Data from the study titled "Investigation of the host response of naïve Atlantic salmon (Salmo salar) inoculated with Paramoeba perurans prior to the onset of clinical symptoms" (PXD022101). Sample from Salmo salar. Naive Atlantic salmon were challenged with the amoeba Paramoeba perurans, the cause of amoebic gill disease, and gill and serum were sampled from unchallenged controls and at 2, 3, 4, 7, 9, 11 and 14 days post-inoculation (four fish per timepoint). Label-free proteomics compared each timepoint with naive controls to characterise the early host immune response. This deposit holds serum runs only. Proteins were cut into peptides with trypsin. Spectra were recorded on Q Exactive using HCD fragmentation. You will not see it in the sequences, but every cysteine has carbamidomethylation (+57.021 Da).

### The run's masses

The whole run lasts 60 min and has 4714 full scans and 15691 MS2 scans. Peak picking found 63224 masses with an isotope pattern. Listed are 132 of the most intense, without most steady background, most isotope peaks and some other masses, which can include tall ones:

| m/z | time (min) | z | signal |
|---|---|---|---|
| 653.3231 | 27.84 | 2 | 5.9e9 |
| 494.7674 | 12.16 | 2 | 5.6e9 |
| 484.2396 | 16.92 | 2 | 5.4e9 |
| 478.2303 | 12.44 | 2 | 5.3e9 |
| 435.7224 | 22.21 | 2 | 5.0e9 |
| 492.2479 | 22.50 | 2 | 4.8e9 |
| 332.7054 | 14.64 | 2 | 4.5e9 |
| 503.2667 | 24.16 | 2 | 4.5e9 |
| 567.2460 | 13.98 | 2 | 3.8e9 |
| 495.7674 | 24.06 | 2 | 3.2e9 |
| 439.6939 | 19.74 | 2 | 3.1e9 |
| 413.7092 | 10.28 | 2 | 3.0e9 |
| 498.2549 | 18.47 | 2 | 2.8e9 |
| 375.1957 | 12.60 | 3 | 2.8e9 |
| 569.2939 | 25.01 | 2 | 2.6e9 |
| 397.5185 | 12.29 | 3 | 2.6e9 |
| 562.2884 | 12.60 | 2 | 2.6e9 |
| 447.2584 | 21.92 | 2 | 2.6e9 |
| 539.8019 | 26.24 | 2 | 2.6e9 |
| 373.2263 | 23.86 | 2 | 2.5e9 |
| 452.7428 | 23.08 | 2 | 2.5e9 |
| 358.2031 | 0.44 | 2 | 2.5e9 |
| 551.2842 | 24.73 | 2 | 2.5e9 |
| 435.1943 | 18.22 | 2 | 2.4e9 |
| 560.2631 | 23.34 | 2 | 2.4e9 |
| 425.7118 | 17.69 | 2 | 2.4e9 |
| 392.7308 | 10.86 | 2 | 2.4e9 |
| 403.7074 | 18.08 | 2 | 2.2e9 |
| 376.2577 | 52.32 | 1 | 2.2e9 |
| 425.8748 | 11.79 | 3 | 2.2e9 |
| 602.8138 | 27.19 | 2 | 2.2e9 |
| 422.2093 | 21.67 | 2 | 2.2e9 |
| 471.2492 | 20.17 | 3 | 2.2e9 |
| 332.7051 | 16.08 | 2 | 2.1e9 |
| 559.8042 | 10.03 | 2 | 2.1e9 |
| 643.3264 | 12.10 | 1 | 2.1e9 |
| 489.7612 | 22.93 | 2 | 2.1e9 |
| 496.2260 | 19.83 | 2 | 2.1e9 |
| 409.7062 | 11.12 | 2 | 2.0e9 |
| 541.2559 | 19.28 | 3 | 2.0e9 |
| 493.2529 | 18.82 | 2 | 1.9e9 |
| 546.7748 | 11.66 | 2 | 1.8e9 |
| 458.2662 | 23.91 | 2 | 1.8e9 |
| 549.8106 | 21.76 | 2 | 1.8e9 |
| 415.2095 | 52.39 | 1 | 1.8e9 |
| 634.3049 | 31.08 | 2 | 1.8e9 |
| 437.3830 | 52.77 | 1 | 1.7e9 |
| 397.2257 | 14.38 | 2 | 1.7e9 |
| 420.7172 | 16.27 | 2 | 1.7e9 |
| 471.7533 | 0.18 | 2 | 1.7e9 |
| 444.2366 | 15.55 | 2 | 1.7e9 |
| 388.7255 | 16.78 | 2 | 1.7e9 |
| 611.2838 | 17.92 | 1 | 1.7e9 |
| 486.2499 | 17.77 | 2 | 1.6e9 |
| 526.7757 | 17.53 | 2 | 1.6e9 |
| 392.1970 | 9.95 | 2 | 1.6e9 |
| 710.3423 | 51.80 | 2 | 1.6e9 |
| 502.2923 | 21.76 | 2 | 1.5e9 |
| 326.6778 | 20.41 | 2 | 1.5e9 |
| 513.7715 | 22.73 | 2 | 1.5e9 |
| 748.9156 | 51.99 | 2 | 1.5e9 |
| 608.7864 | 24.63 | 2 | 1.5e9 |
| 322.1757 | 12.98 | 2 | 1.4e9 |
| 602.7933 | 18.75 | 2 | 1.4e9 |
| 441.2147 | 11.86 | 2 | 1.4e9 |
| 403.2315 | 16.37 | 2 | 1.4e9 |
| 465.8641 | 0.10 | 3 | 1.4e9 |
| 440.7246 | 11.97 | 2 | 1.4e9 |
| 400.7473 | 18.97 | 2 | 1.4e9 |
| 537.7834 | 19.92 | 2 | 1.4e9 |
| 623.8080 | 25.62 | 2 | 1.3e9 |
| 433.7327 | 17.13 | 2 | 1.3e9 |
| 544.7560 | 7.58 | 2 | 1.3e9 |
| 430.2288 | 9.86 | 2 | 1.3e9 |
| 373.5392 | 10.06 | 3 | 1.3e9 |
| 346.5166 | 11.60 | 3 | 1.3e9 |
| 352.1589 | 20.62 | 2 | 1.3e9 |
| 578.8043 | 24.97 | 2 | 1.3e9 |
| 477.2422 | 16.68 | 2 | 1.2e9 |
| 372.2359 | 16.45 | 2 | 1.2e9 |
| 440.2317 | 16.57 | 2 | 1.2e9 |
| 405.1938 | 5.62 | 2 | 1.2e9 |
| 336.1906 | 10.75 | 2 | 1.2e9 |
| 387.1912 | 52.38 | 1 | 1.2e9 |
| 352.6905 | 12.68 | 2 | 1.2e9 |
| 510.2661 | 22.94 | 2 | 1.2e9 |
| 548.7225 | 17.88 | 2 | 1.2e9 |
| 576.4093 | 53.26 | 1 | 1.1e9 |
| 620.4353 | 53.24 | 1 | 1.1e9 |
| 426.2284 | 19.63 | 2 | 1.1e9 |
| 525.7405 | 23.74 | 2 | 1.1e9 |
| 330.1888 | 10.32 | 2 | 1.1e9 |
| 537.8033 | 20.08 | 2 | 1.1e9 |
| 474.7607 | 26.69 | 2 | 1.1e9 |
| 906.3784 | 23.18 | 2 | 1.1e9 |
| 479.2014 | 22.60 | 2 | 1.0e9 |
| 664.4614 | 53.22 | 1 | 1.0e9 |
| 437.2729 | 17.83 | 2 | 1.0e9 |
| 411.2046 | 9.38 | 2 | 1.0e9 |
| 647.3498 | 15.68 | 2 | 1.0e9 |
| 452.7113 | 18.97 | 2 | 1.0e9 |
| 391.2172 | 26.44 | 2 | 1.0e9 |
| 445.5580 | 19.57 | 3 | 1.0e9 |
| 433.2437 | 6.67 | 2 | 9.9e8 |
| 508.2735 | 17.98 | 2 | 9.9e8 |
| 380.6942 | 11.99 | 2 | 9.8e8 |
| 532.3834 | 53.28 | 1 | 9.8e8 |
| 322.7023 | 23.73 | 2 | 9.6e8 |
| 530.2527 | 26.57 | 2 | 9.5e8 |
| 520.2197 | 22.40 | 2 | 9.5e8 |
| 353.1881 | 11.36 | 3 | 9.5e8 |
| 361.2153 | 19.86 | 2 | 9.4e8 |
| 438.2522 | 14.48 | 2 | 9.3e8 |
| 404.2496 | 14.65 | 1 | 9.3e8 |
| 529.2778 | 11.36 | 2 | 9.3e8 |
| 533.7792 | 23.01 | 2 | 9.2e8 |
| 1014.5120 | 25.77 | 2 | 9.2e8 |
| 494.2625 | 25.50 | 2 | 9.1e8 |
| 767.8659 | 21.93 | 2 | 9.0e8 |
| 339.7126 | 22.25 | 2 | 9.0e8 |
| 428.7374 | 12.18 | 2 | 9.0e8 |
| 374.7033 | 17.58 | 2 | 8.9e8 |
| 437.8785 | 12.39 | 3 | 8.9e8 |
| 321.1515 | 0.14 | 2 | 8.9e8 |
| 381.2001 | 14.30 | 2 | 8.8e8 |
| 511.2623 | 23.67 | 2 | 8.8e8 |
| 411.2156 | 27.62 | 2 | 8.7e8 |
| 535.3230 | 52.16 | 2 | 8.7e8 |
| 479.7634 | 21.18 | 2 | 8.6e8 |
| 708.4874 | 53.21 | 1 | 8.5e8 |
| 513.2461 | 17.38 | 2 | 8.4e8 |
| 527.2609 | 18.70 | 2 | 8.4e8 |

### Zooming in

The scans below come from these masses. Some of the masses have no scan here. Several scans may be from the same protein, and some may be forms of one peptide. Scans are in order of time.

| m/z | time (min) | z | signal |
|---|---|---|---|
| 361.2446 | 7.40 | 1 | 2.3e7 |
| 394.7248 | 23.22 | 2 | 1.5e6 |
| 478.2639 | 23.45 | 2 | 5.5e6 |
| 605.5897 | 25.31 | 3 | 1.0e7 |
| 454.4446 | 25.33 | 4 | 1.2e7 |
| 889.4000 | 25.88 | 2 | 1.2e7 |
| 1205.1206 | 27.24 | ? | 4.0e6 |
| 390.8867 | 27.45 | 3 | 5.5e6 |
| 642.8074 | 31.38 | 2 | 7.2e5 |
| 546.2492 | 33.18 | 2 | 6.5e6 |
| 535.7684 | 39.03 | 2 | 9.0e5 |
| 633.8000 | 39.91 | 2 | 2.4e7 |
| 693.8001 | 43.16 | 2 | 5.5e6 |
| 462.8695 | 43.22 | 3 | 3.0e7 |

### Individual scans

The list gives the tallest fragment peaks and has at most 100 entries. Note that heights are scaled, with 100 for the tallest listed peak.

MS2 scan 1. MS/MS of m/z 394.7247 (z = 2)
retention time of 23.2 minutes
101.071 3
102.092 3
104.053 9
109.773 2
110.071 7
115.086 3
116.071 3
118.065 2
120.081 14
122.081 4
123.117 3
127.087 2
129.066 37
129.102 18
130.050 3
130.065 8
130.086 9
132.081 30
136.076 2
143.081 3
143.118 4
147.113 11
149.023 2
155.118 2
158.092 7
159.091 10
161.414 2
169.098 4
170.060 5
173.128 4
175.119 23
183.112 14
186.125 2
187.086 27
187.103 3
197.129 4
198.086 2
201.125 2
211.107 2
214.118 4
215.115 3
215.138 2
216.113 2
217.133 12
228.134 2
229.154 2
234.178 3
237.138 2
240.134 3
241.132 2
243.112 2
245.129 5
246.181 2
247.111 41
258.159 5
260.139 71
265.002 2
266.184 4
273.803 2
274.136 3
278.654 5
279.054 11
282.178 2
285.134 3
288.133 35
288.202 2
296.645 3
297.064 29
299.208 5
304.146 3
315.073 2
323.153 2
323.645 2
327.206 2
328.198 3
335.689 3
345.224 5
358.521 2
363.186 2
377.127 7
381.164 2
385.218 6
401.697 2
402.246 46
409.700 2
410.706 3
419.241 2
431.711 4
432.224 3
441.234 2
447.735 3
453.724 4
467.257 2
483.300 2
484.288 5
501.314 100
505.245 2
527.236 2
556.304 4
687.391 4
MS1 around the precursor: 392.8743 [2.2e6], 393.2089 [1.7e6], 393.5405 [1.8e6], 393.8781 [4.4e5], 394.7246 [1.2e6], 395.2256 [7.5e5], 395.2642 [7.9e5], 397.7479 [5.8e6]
Candidate: TWVGGLR [99%]
Identified fragments: 158.092 = y1-NH3, 159.091 = Imm-W, 175.119 = y1, 214.118 = internal VGG, 228.134 = internal GGL, 260.139 = a2, 288.133 = b2, 288.202 = y2, 328.198 = y3-NH3, 335.689 = y6-NH3²⁺, 345.224 = y3, 385.218 = y4-NH3, 402.246 = y4, 484.288 = y5-NH3, 501.314 = y5, 687.391 = y6

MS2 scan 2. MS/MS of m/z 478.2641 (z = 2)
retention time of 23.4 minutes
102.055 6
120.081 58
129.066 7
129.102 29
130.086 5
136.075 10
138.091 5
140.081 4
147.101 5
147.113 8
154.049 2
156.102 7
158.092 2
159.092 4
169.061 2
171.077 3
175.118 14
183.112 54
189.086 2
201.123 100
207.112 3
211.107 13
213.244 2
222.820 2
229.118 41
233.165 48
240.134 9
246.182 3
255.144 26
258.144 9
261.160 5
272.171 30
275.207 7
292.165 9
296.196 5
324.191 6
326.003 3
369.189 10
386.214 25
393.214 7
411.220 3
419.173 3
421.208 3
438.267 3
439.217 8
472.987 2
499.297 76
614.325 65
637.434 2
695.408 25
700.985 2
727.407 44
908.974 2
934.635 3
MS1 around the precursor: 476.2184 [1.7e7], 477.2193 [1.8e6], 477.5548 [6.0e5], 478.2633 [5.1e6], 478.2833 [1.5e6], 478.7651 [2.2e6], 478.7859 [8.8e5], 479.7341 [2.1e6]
Candidate: EVLDINPR [99%]
Identified fragments: 102.055 = a1, 158.092 = y1-NH3, 175.118 = y1, 201.123 = a2, 211.107 = b2-H2O, 229.118 = b2, 255.144 = y2-NH3, 272.171 = y2, 324.191 = b3-H2O, 369.189 = y3-NH3, 386.214 = y3, 439.217 = b4-H2O, 499.297 = y4, 614.325 = y5, 727.407 = y6

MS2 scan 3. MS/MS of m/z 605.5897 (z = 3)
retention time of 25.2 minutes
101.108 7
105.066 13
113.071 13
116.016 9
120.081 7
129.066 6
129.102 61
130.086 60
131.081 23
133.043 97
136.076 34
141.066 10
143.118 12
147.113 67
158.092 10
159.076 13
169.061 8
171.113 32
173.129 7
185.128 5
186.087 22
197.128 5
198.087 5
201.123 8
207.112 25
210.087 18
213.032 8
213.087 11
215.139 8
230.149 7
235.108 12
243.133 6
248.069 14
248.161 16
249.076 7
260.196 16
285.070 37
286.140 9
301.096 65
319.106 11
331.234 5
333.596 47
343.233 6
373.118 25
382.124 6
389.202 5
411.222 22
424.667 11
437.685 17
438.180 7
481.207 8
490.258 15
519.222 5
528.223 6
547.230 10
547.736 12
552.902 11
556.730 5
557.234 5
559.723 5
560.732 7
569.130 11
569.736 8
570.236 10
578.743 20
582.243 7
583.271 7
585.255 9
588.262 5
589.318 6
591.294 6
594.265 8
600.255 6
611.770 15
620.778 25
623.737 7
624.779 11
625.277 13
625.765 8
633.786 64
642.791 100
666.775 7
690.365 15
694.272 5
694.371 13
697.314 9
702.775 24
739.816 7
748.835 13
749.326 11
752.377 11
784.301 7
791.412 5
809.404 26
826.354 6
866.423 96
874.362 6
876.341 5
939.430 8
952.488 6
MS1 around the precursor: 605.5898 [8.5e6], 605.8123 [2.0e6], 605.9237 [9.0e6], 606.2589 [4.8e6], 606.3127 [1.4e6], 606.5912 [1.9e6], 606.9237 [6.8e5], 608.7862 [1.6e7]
Candidate: ASCPDPPIIENGDYTK, carrying a calcium ion in place of two protons (+37.947 Da) at an undetermined site [90%]
Identified fragments: 101.108 = Imm-K, 129.102 = y1-H2O, 130.086 = y1-NH3, 131.081 = a2, 133.043 = Imm-C(cam), 136.076 = Imm-Y, 141.066 = b2-H2O, 147.113 = y1, 159.076 = b2, 230.149 = y2-H2O, 248.161 = y2, 301.096 = b3-H2O, 319.106 = b3, 411.222 = y3, 552.902 = y14³⁺, 569.130 = b5, 583.271 = y5, 697.314 = y6, 739.816 = y13-H2O²⁺, 748.835 = y13²⁺, 826.354 = y7, 939.430 = y8

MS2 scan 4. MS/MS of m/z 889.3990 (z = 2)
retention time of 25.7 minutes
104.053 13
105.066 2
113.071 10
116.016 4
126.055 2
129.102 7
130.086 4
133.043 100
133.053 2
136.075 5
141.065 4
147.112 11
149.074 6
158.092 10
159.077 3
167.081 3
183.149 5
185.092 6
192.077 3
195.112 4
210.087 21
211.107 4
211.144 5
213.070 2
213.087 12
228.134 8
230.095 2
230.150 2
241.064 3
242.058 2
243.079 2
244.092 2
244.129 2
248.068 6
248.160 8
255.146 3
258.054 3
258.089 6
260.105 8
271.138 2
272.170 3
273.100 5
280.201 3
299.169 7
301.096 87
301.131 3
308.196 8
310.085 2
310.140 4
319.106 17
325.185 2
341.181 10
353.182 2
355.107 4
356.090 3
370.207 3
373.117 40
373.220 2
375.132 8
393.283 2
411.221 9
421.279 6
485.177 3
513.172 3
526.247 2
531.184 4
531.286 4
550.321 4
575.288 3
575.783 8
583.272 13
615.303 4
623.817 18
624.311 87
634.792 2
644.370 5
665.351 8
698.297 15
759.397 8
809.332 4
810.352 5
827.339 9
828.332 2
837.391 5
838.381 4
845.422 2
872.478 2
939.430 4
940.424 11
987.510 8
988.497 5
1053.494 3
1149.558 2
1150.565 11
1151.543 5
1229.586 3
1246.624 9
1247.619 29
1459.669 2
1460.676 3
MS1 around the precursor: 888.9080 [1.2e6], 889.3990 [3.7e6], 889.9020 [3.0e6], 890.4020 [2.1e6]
Relative to scan 3, this peptide measures about 36.96 Da lighter. Shared peaks include that scan's b2, b3, y1, y2, y3 and y5.
Candidate: ASCPDPPIIEN[+0.9840]GDYTK [99%]
Identified fragments: 129.102 = y1-H2O, 130.086 = y1-NH3, 133.043 = Imm-C(cam), 136.075 = Imm-Y, 141.065 = b2-H2O, 147.112 = y1, 159.077 = b2, 183.149 = internal PI-CO, 185.092 = internal PD-CO, 195.112 = internal PP, 211.144 = internal PI, 213.087 = internal PD, 230.095 = internal CP-CO, 230.150 = y2-H2O, 248.068 = internal SC, 248.160 = y2, 258.089 = internal CP, 301.096 = b3-H2O, 308.196 = internal PPI, 310.140 = internal PDP, 319.106 = b3, 373.117 = internal CPD, 411.221 = y3, 421.279 = internal PPII, 513.172 = b5-H2O, 526.247 = y4, 531.184 = b5, 550.321 = internal PPIIE, 575.783 = y10²⁺, 583.272 = y5, 615.303 = y11-H2O²⁺, 624.311 = y11²⁺, 665.351 = internal PPIIEN[+0.9840], 698.297 = y6, 809.332 = y7-H2O, 827.339 = y7, 838.381 = b8, 940.424 = y8, 1053.494 = y9, 1150.565 = y10, 1229.586 = y11-H2O, 1247.619 = y11

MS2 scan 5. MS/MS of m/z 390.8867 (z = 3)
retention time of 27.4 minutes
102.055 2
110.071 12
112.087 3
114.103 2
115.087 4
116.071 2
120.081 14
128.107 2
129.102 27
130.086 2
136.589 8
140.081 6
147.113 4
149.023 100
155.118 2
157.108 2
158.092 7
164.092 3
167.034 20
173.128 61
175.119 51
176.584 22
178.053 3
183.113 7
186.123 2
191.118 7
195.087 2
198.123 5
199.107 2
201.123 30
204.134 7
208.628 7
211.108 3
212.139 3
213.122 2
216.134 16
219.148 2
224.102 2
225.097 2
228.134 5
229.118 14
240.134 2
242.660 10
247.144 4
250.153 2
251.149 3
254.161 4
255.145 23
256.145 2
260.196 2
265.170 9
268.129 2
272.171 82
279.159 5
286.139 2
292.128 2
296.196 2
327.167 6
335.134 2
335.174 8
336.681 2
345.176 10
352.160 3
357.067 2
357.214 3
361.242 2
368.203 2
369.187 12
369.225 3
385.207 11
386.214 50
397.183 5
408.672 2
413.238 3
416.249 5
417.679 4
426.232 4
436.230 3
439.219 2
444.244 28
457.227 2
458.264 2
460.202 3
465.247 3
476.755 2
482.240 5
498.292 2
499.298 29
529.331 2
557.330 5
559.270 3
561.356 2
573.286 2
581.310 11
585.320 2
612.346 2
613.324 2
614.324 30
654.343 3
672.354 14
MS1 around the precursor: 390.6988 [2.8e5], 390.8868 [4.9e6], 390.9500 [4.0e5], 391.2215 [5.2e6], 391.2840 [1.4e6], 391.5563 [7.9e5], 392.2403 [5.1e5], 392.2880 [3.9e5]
Relative to scan 2, this peptide measures about 215.12 Da heavier. Recurring here: scan 2's y1, y2, y3, y4 and y5. Shifted by that mass: that scan's b2 to 444.244 (b4 here).
Candidate: SKEVLDINPR [99%]
Identified fragments: 102.055 = Imm-E, 112.087 = Imm-R-NH3, 136.589 = y2²⁺, 157.108 = y1-H2O, 158.092 = y1-NH3, 175.119 = y1, 198.123 = b2-H2O, 199.107 = b2-NH3, 201.123 = internal EV-CO, 211.108 = internal EV-H2O, 216.134 = b2, 228.134 = internal IN, 229.118 = internal EV, 250.153 = y4²⁺, 254.161 = y2-H2O, 255.145 = y2-NH3, 272.171 = y2, 327.167 = b3-H2O, 336.681 = b6²⁺, 345.176 = b3, 357.214 = internal KEV, 368.203 = y3-H2O, 369.187 = y3-NH3, 385.207 = p-NH3³⁺, 386.214 = y3, 416.249 = a4, 426.232 = b4-H2O, 444.244 = b4, 457.227 = internal EVLD, 499.298 = y4, 529.331 = a5, 557.330 = b5, 614.324 = y5, 654.343 = b6-H2O, 672.354 = b6

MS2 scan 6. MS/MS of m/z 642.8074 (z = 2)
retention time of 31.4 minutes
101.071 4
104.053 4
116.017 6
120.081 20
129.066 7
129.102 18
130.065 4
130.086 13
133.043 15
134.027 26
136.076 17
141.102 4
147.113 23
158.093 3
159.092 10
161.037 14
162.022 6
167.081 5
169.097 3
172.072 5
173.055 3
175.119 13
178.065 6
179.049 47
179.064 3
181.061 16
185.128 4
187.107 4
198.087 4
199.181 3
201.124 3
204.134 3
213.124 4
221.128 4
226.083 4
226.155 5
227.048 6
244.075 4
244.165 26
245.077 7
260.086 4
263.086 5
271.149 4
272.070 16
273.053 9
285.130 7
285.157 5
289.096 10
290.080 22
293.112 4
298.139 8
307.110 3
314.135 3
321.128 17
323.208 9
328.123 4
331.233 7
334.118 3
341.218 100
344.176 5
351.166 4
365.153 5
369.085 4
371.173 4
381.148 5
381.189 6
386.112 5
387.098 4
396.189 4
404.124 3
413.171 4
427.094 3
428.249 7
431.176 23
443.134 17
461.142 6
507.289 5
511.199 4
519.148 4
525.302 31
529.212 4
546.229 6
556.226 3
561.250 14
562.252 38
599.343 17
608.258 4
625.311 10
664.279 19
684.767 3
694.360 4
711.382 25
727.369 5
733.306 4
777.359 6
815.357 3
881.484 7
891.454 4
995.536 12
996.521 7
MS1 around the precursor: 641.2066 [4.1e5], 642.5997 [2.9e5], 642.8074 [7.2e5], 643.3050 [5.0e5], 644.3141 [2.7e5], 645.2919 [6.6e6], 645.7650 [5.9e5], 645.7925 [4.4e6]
Candidate: CQN[+0.9840]GIWPSPPK [55%]; else CQ[+0.9840]NGIWPSPPK [40%]
These differ only in where the modification sits.
Identified fragments (top candidate): 101.071 = Imm-Q, 129.102 = y1-H2O, 130.086 = y1-NH3, 133.043 = a1, 147.113 = y1, 159.092 = Imm-W, 226.155 = y2-H2O, 244.165 = y2, 272.070 = b2-NH3, 289.096 = b2, 323.208 = y3-H2O, 341.218 = y3, 371.173 = internal WPS, 386.112 = b3-H2O, 387.098 = b3-NH3, 404.124 = b3, 428.249 = y4, 443.134 = b4-H2O, 461.142 = b4, 507.289 = y5-H2O, 525.302 = y5, 694.360 = y6-NH3, 711.382 = y6, 881.484 = y8, 996.521 = y9

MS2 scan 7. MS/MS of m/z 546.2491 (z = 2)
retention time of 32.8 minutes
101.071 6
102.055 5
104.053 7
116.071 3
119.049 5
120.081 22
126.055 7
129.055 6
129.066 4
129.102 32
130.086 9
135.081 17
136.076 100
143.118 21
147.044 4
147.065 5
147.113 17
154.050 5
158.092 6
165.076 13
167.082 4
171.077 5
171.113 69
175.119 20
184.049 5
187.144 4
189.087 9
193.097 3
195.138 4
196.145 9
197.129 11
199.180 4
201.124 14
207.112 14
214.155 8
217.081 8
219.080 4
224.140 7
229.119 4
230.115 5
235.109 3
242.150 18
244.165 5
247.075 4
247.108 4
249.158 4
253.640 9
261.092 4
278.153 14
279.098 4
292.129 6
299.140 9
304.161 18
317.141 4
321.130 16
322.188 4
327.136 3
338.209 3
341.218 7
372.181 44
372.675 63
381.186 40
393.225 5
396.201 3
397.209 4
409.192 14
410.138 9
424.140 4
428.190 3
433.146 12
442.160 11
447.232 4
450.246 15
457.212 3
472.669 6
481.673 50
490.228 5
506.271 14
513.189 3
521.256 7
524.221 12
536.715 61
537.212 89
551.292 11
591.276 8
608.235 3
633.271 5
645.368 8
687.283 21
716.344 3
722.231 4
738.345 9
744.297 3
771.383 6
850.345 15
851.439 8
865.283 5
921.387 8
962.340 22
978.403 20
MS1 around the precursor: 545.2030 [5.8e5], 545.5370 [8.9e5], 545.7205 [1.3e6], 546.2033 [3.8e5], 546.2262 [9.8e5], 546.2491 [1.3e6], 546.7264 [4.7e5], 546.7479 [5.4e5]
Candidate: LGAYYDMMK [99%]
Identified fragments: 104.053 = Imm-M, 129.102 = y1-H2O, 130.086 = y1-NH3, 136.076 = Imm-Y, 143.118 = a2, 147.113 = y1, 171.113 = b2, 214.155 = a3, 224.140 = b3-H2O, 242.150 = b3, 278.153 = y2, 292.129 = internal GAY, 409.192 = y3, 410.138 = internal YDM, 442.160 = internal YYD, 524.221 = y4, 687.283 = y5, 850.345 = y6, 921.387 = y7, 978.403 = y8

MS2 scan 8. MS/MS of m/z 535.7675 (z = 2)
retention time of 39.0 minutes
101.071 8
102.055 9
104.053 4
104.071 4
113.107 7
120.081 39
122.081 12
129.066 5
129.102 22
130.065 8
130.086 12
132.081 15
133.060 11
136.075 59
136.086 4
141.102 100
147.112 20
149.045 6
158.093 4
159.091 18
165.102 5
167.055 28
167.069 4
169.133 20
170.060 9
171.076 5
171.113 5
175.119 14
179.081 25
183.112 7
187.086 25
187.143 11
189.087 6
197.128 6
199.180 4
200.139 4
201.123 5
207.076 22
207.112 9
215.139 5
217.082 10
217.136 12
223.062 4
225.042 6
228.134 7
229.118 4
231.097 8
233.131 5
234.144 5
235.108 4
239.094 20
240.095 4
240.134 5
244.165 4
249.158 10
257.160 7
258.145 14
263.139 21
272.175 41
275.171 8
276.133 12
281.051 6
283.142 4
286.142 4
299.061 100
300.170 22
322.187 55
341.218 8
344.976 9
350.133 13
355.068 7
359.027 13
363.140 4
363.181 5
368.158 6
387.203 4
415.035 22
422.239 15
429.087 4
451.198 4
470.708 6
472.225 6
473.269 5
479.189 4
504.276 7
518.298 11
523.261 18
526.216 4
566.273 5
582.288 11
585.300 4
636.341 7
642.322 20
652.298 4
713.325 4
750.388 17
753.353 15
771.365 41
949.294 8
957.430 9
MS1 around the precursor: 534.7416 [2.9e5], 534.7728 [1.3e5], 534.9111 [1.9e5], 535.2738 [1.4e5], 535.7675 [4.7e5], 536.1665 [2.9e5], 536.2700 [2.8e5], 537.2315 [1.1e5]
Candidate: LWEGYFQK [99%]
Identified fragments: 101.071 = Imm-Q, 102.055 = Imm-E, 120.081 = Imm-F, 129.102 = y1-H2O, 130.086 = y1-NH3, 136.075 = Imm-Y, 147.112 = y1, 159.091 = Imm-W, 257.160 = y2-H2O, 258.145 = y2-NH3, 272.175 = a2, 275.171 = y2, 300.170 = b2, 350.133 = internal EGY, 368.158 = internal GYF, 422.239 = y3, 470.708 = y7-NH3²⁺, 585.300 = y4, 642.322 = y5, 753.353 = y6-H2O, 771.365 = y6

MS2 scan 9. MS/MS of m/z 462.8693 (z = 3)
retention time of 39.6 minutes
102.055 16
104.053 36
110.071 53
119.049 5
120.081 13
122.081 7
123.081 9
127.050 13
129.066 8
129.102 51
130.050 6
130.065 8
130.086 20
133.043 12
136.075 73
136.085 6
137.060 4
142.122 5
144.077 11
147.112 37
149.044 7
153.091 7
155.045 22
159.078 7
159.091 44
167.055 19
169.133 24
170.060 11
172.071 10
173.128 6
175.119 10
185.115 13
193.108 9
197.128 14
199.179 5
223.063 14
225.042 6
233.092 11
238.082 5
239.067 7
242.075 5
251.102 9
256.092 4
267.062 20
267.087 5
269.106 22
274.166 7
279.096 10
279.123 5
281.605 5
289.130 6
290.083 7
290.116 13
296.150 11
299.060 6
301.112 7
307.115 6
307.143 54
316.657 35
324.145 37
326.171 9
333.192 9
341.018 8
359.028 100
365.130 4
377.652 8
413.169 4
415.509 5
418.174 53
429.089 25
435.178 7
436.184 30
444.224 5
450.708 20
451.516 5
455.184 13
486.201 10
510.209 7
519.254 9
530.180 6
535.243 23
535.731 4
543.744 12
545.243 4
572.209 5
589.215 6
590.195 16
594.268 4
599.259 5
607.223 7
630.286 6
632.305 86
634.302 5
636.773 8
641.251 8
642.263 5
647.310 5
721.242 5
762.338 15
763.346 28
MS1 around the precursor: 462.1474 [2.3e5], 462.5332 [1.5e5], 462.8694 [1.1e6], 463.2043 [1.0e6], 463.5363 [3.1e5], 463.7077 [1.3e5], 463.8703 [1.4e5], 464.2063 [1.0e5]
Candidate: NGEWHMPVECK [99%]
Identified fragments: 102.055 = Imm-E, 104.053 = Imm-M, 110.071 = Imm-H, 129.102 = y1-H2O, 130.086 = y1-NH3, 133.043 = Imm-C(cam), 144.077 = a2, 147.112 = y1, 155.045 = b2-NH3, 159.091 = Imm-W, 169.133 = internal PV-CO, 172.071 = b2, 197.128 = internal PV, 269.106 = internal HM, 289.130 = y2-H2O, 290.116 = y2-NH3, 296.150 = internal WH-CO, 301.112 = b3, 307.143 = y2, 316.657 = y5²⁺, 324.145 = internal WH, 326.171 = internal PVE, 418.174 = y3-H2O, 436.184 = y3, 450.708 = y7²⁺, 455.184 = internal WHM, 486.201 = internal PVEC, 510.209 = internal GEWH, 543.744 = y8²⁺, 599.259 = y9-H2O²⁺, 607.223 = b5-NH3, 632.305 = y5, 636.773 = y10²⁺, 763.346 = y6

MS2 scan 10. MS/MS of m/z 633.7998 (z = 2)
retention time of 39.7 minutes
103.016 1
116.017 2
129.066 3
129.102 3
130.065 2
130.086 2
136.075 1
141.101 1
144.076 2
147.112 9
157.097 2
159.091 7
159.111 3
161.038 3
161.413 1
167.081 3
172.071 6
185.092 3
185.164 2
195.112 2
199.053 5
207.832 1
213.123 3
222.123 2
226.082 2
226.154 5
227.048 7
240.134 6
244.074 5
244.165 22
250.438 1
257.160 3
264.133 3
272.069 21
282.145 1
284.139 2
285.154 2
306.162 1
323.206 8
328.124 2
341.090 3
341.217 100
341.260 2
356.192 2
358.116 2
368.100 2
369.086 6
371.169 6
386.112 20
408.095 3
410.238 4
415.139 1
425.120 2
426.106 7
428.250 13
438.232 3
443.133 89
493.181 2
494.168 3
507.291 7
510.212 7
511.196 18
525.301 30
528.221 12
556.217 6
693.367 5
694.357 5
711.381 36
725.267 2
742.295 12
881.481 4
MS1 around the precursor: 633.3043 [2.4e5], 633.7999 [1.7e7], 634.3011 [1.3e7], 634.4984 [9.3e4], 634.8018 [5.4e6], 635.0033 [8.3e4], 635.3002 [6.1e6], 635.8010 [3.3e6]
Candidate: CQ[-17.0265]NGIWPSPPK [55%]; else CQN[-17.0265]GIWPSPPK [20%]
These differ only in where the modification sits.
Identified fragments (top candidate): 129.102 = y1-H2O, 130.086 = y1-NH3, 144.076 = internal NG-CO, 147.112 = y1, 157.097 = internal PS-CO, 159.091 = Imm-W, 167.081 = internal PS-H2O, 172.071 = internal NG, 185.092 = internal PS, 195.112 = internal PP, 226.082 = internal Q[-17.0265]N, 226.154 = y2-H2O, 244.074 = a2, 244.165 = y2, 264.133 = internal PSP-H2O, 272.069 = b2, 282.145 = internal PSP, 284.139 = internal WP, 285.154 = internal NGI, 323.206 = y3-H2O, 341.217 = y3, 356.192 = y6²⁺, 358.116 = a3, 368.100 = b3-H2O, 369.086 = b3-NH3, 371.169 = internal WPS, 386.112 = b3, 410.238 = y4-H2O, 415.139 = a4, 425.120 = b4-H2O, 426.106 = b4-NH3, 428.250 = y4, 443.133 = b4, 507.291 = y5-H2O, 525.301 = y5, 528.221 = a5, 556.217 = b5, 693.367 = y6-H2O, 694.357 = y6-NH3, 711.381 = y6, 725.267 = b6-NH3, 742.295 = b6, 881.481 = y8

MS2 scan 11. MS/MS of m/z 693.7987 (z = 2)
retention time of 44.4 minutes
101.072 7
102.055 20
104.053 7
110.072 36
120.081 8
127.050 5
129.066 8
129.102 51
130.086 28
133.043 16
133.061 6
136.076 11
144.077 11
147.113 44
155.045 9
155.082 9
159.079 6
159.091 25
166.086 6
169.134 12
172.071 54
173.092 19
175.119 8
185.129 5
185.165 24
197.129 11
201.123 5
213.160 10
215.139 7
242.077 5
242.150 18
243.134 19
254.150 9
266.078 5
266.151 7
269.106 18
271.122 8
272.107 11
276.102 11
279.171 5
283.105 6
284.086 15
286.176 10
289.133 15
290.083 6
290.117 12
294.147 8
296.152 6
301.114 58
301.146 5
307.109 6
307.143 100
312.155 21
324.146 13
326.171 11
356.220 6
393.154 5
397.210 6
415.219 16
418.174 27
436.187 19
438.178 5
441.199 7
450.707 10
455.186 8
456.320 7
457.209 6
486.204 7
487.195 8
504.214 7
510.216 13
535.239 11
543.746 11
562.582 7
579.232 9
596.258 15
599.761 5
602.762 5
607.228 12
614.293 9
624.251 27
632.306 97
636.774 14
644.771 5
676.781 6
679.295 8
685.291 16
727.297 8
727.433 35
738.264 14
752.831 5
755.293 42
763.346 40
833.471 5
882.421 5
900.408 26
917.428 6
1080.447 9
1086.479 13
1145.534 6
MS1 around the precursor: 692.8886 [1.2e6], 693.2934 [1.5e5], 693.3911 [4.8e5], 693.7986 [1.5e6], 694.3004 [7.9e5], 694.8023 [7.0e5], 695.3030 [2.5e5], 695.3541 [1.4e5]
The same neutral mass as scan 9, in a different charge state, but 5 min later. The peaks in common include scan 9's y1, y2, y3, y5, y6, y7²⁺, y8²⁺ and y10²⁺.
Candidate: NGEWHMPVECK [99%]
Identified fragments: 102.055 = Imm-E, 104.053 = Imm-M, 110.072 = Imm-H, 129.102 = y1-H2O, 130.086 = y1-NH3, 133.043 = Imm-C(cam), 144.077 = a2, 147.113 = y1, 155.045 = b2-NH3, 159.091 = Imm-W, 169.134 = internal PV-CO, 172.071 = b2, 197.129 = internal PV, 269.106 = internal HM, 283.105 = b3-H2O, 284.086 = b3-NH3, 289.133 = y2-H2O, 290.083 = internal EC, 290.117 = y2-NH3, 296.152 = internal WH-CO, 301.114 = b3, 307.143 = y2, 324.146 = internal WH, 326.171 = internal PVE, 418.174 = y3-H2O, 436.187 = y3, 450.707 = y7²⁺, 455.186 = internal WHM, 457.209 = internal MPVE, 486.204 = internal PVEC, 487.195 = b4, 543.746 = y8²⁺, 596.258 = a5, 607.228 = b5-NH3, 614.293 = y5-H2O, 624.251 = b5, 632.306 = y5, 636.774 = y10²⁺, 685.291 = p-NH3²⁺, 727.297 = a6, 738.264 = b6-NH3, 755.293 = b6, 763.346 = y6, 900.408 = y7, 1080.447 = b9, 1086.479 = y8

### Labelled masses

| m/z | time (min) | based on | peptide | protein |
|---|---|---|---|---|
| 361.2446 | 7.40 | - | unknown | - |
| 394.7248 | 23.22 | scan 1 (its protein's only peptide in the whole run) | TWVGGLR | Titin homolog (A0A1S3PQA1) (rests on one peptide) |
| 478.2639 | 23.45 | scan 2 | EVLDINPR | GSTA |
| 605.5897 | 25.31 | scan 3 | ASCPDPPIIENGDYTK with a calcium ion in place of two protons (+37.947 Da) (unlocalised) | Complement factor H (A0ABM3CBC1) |
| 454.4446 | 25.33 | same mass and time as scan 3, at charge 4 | ASCPDPPIIENGDYTK with a calcium ion in place of two protons (+37.947 Da) (unlocalised) | Complement factor H (A0ABM3CBC1) |
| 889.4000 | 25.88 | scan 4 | ASCPDPPIIEN[+0.9840]GDYTK | Complement factor H (A0ABM3CBC1) |
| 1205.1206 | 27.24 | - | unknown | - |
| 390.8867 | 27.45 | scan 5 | SKEVLDINPR | GSTA |
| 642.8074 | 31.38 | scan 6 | CQN[+0.9840]GIWPSPPK (site uncertain) | Complement factor H (A0ABM3CBC1) |
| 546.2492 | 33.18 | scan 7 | LGAYYDMMK | GSTA |
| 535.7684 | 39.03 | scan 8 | LWEGYFQK | GSTA |
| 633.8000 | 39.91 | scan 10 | CQ[-17.0265]NGIWPSPPK (uncertain) | Complement factor H (A0ABM3CBC1), if the peptide is right |
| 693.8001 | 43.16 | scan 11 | NGEWHMPVECK | Complement factor H (A0ABM3CBC1) |
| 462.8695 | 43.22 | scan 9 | NGEWHMPVECK | Complement factor H (A0ABM3CBC1) |

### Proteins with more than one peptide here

- Scans 2, 5, 7 and 8: 4 peptides of Glutathione S-transferase A (GSTA, B9EM96). These scans cover residues 45-54, 146-153 and 192-200 of its 226 residues.
- Scans 3, 4, 6, 9 and 11: 3 peptides of Complement factor H (LOC106595673, A0ABM3CBC1). These scans cover residues 684-710 and 740-750 of its 825 residues. Scan 10 may belong here too.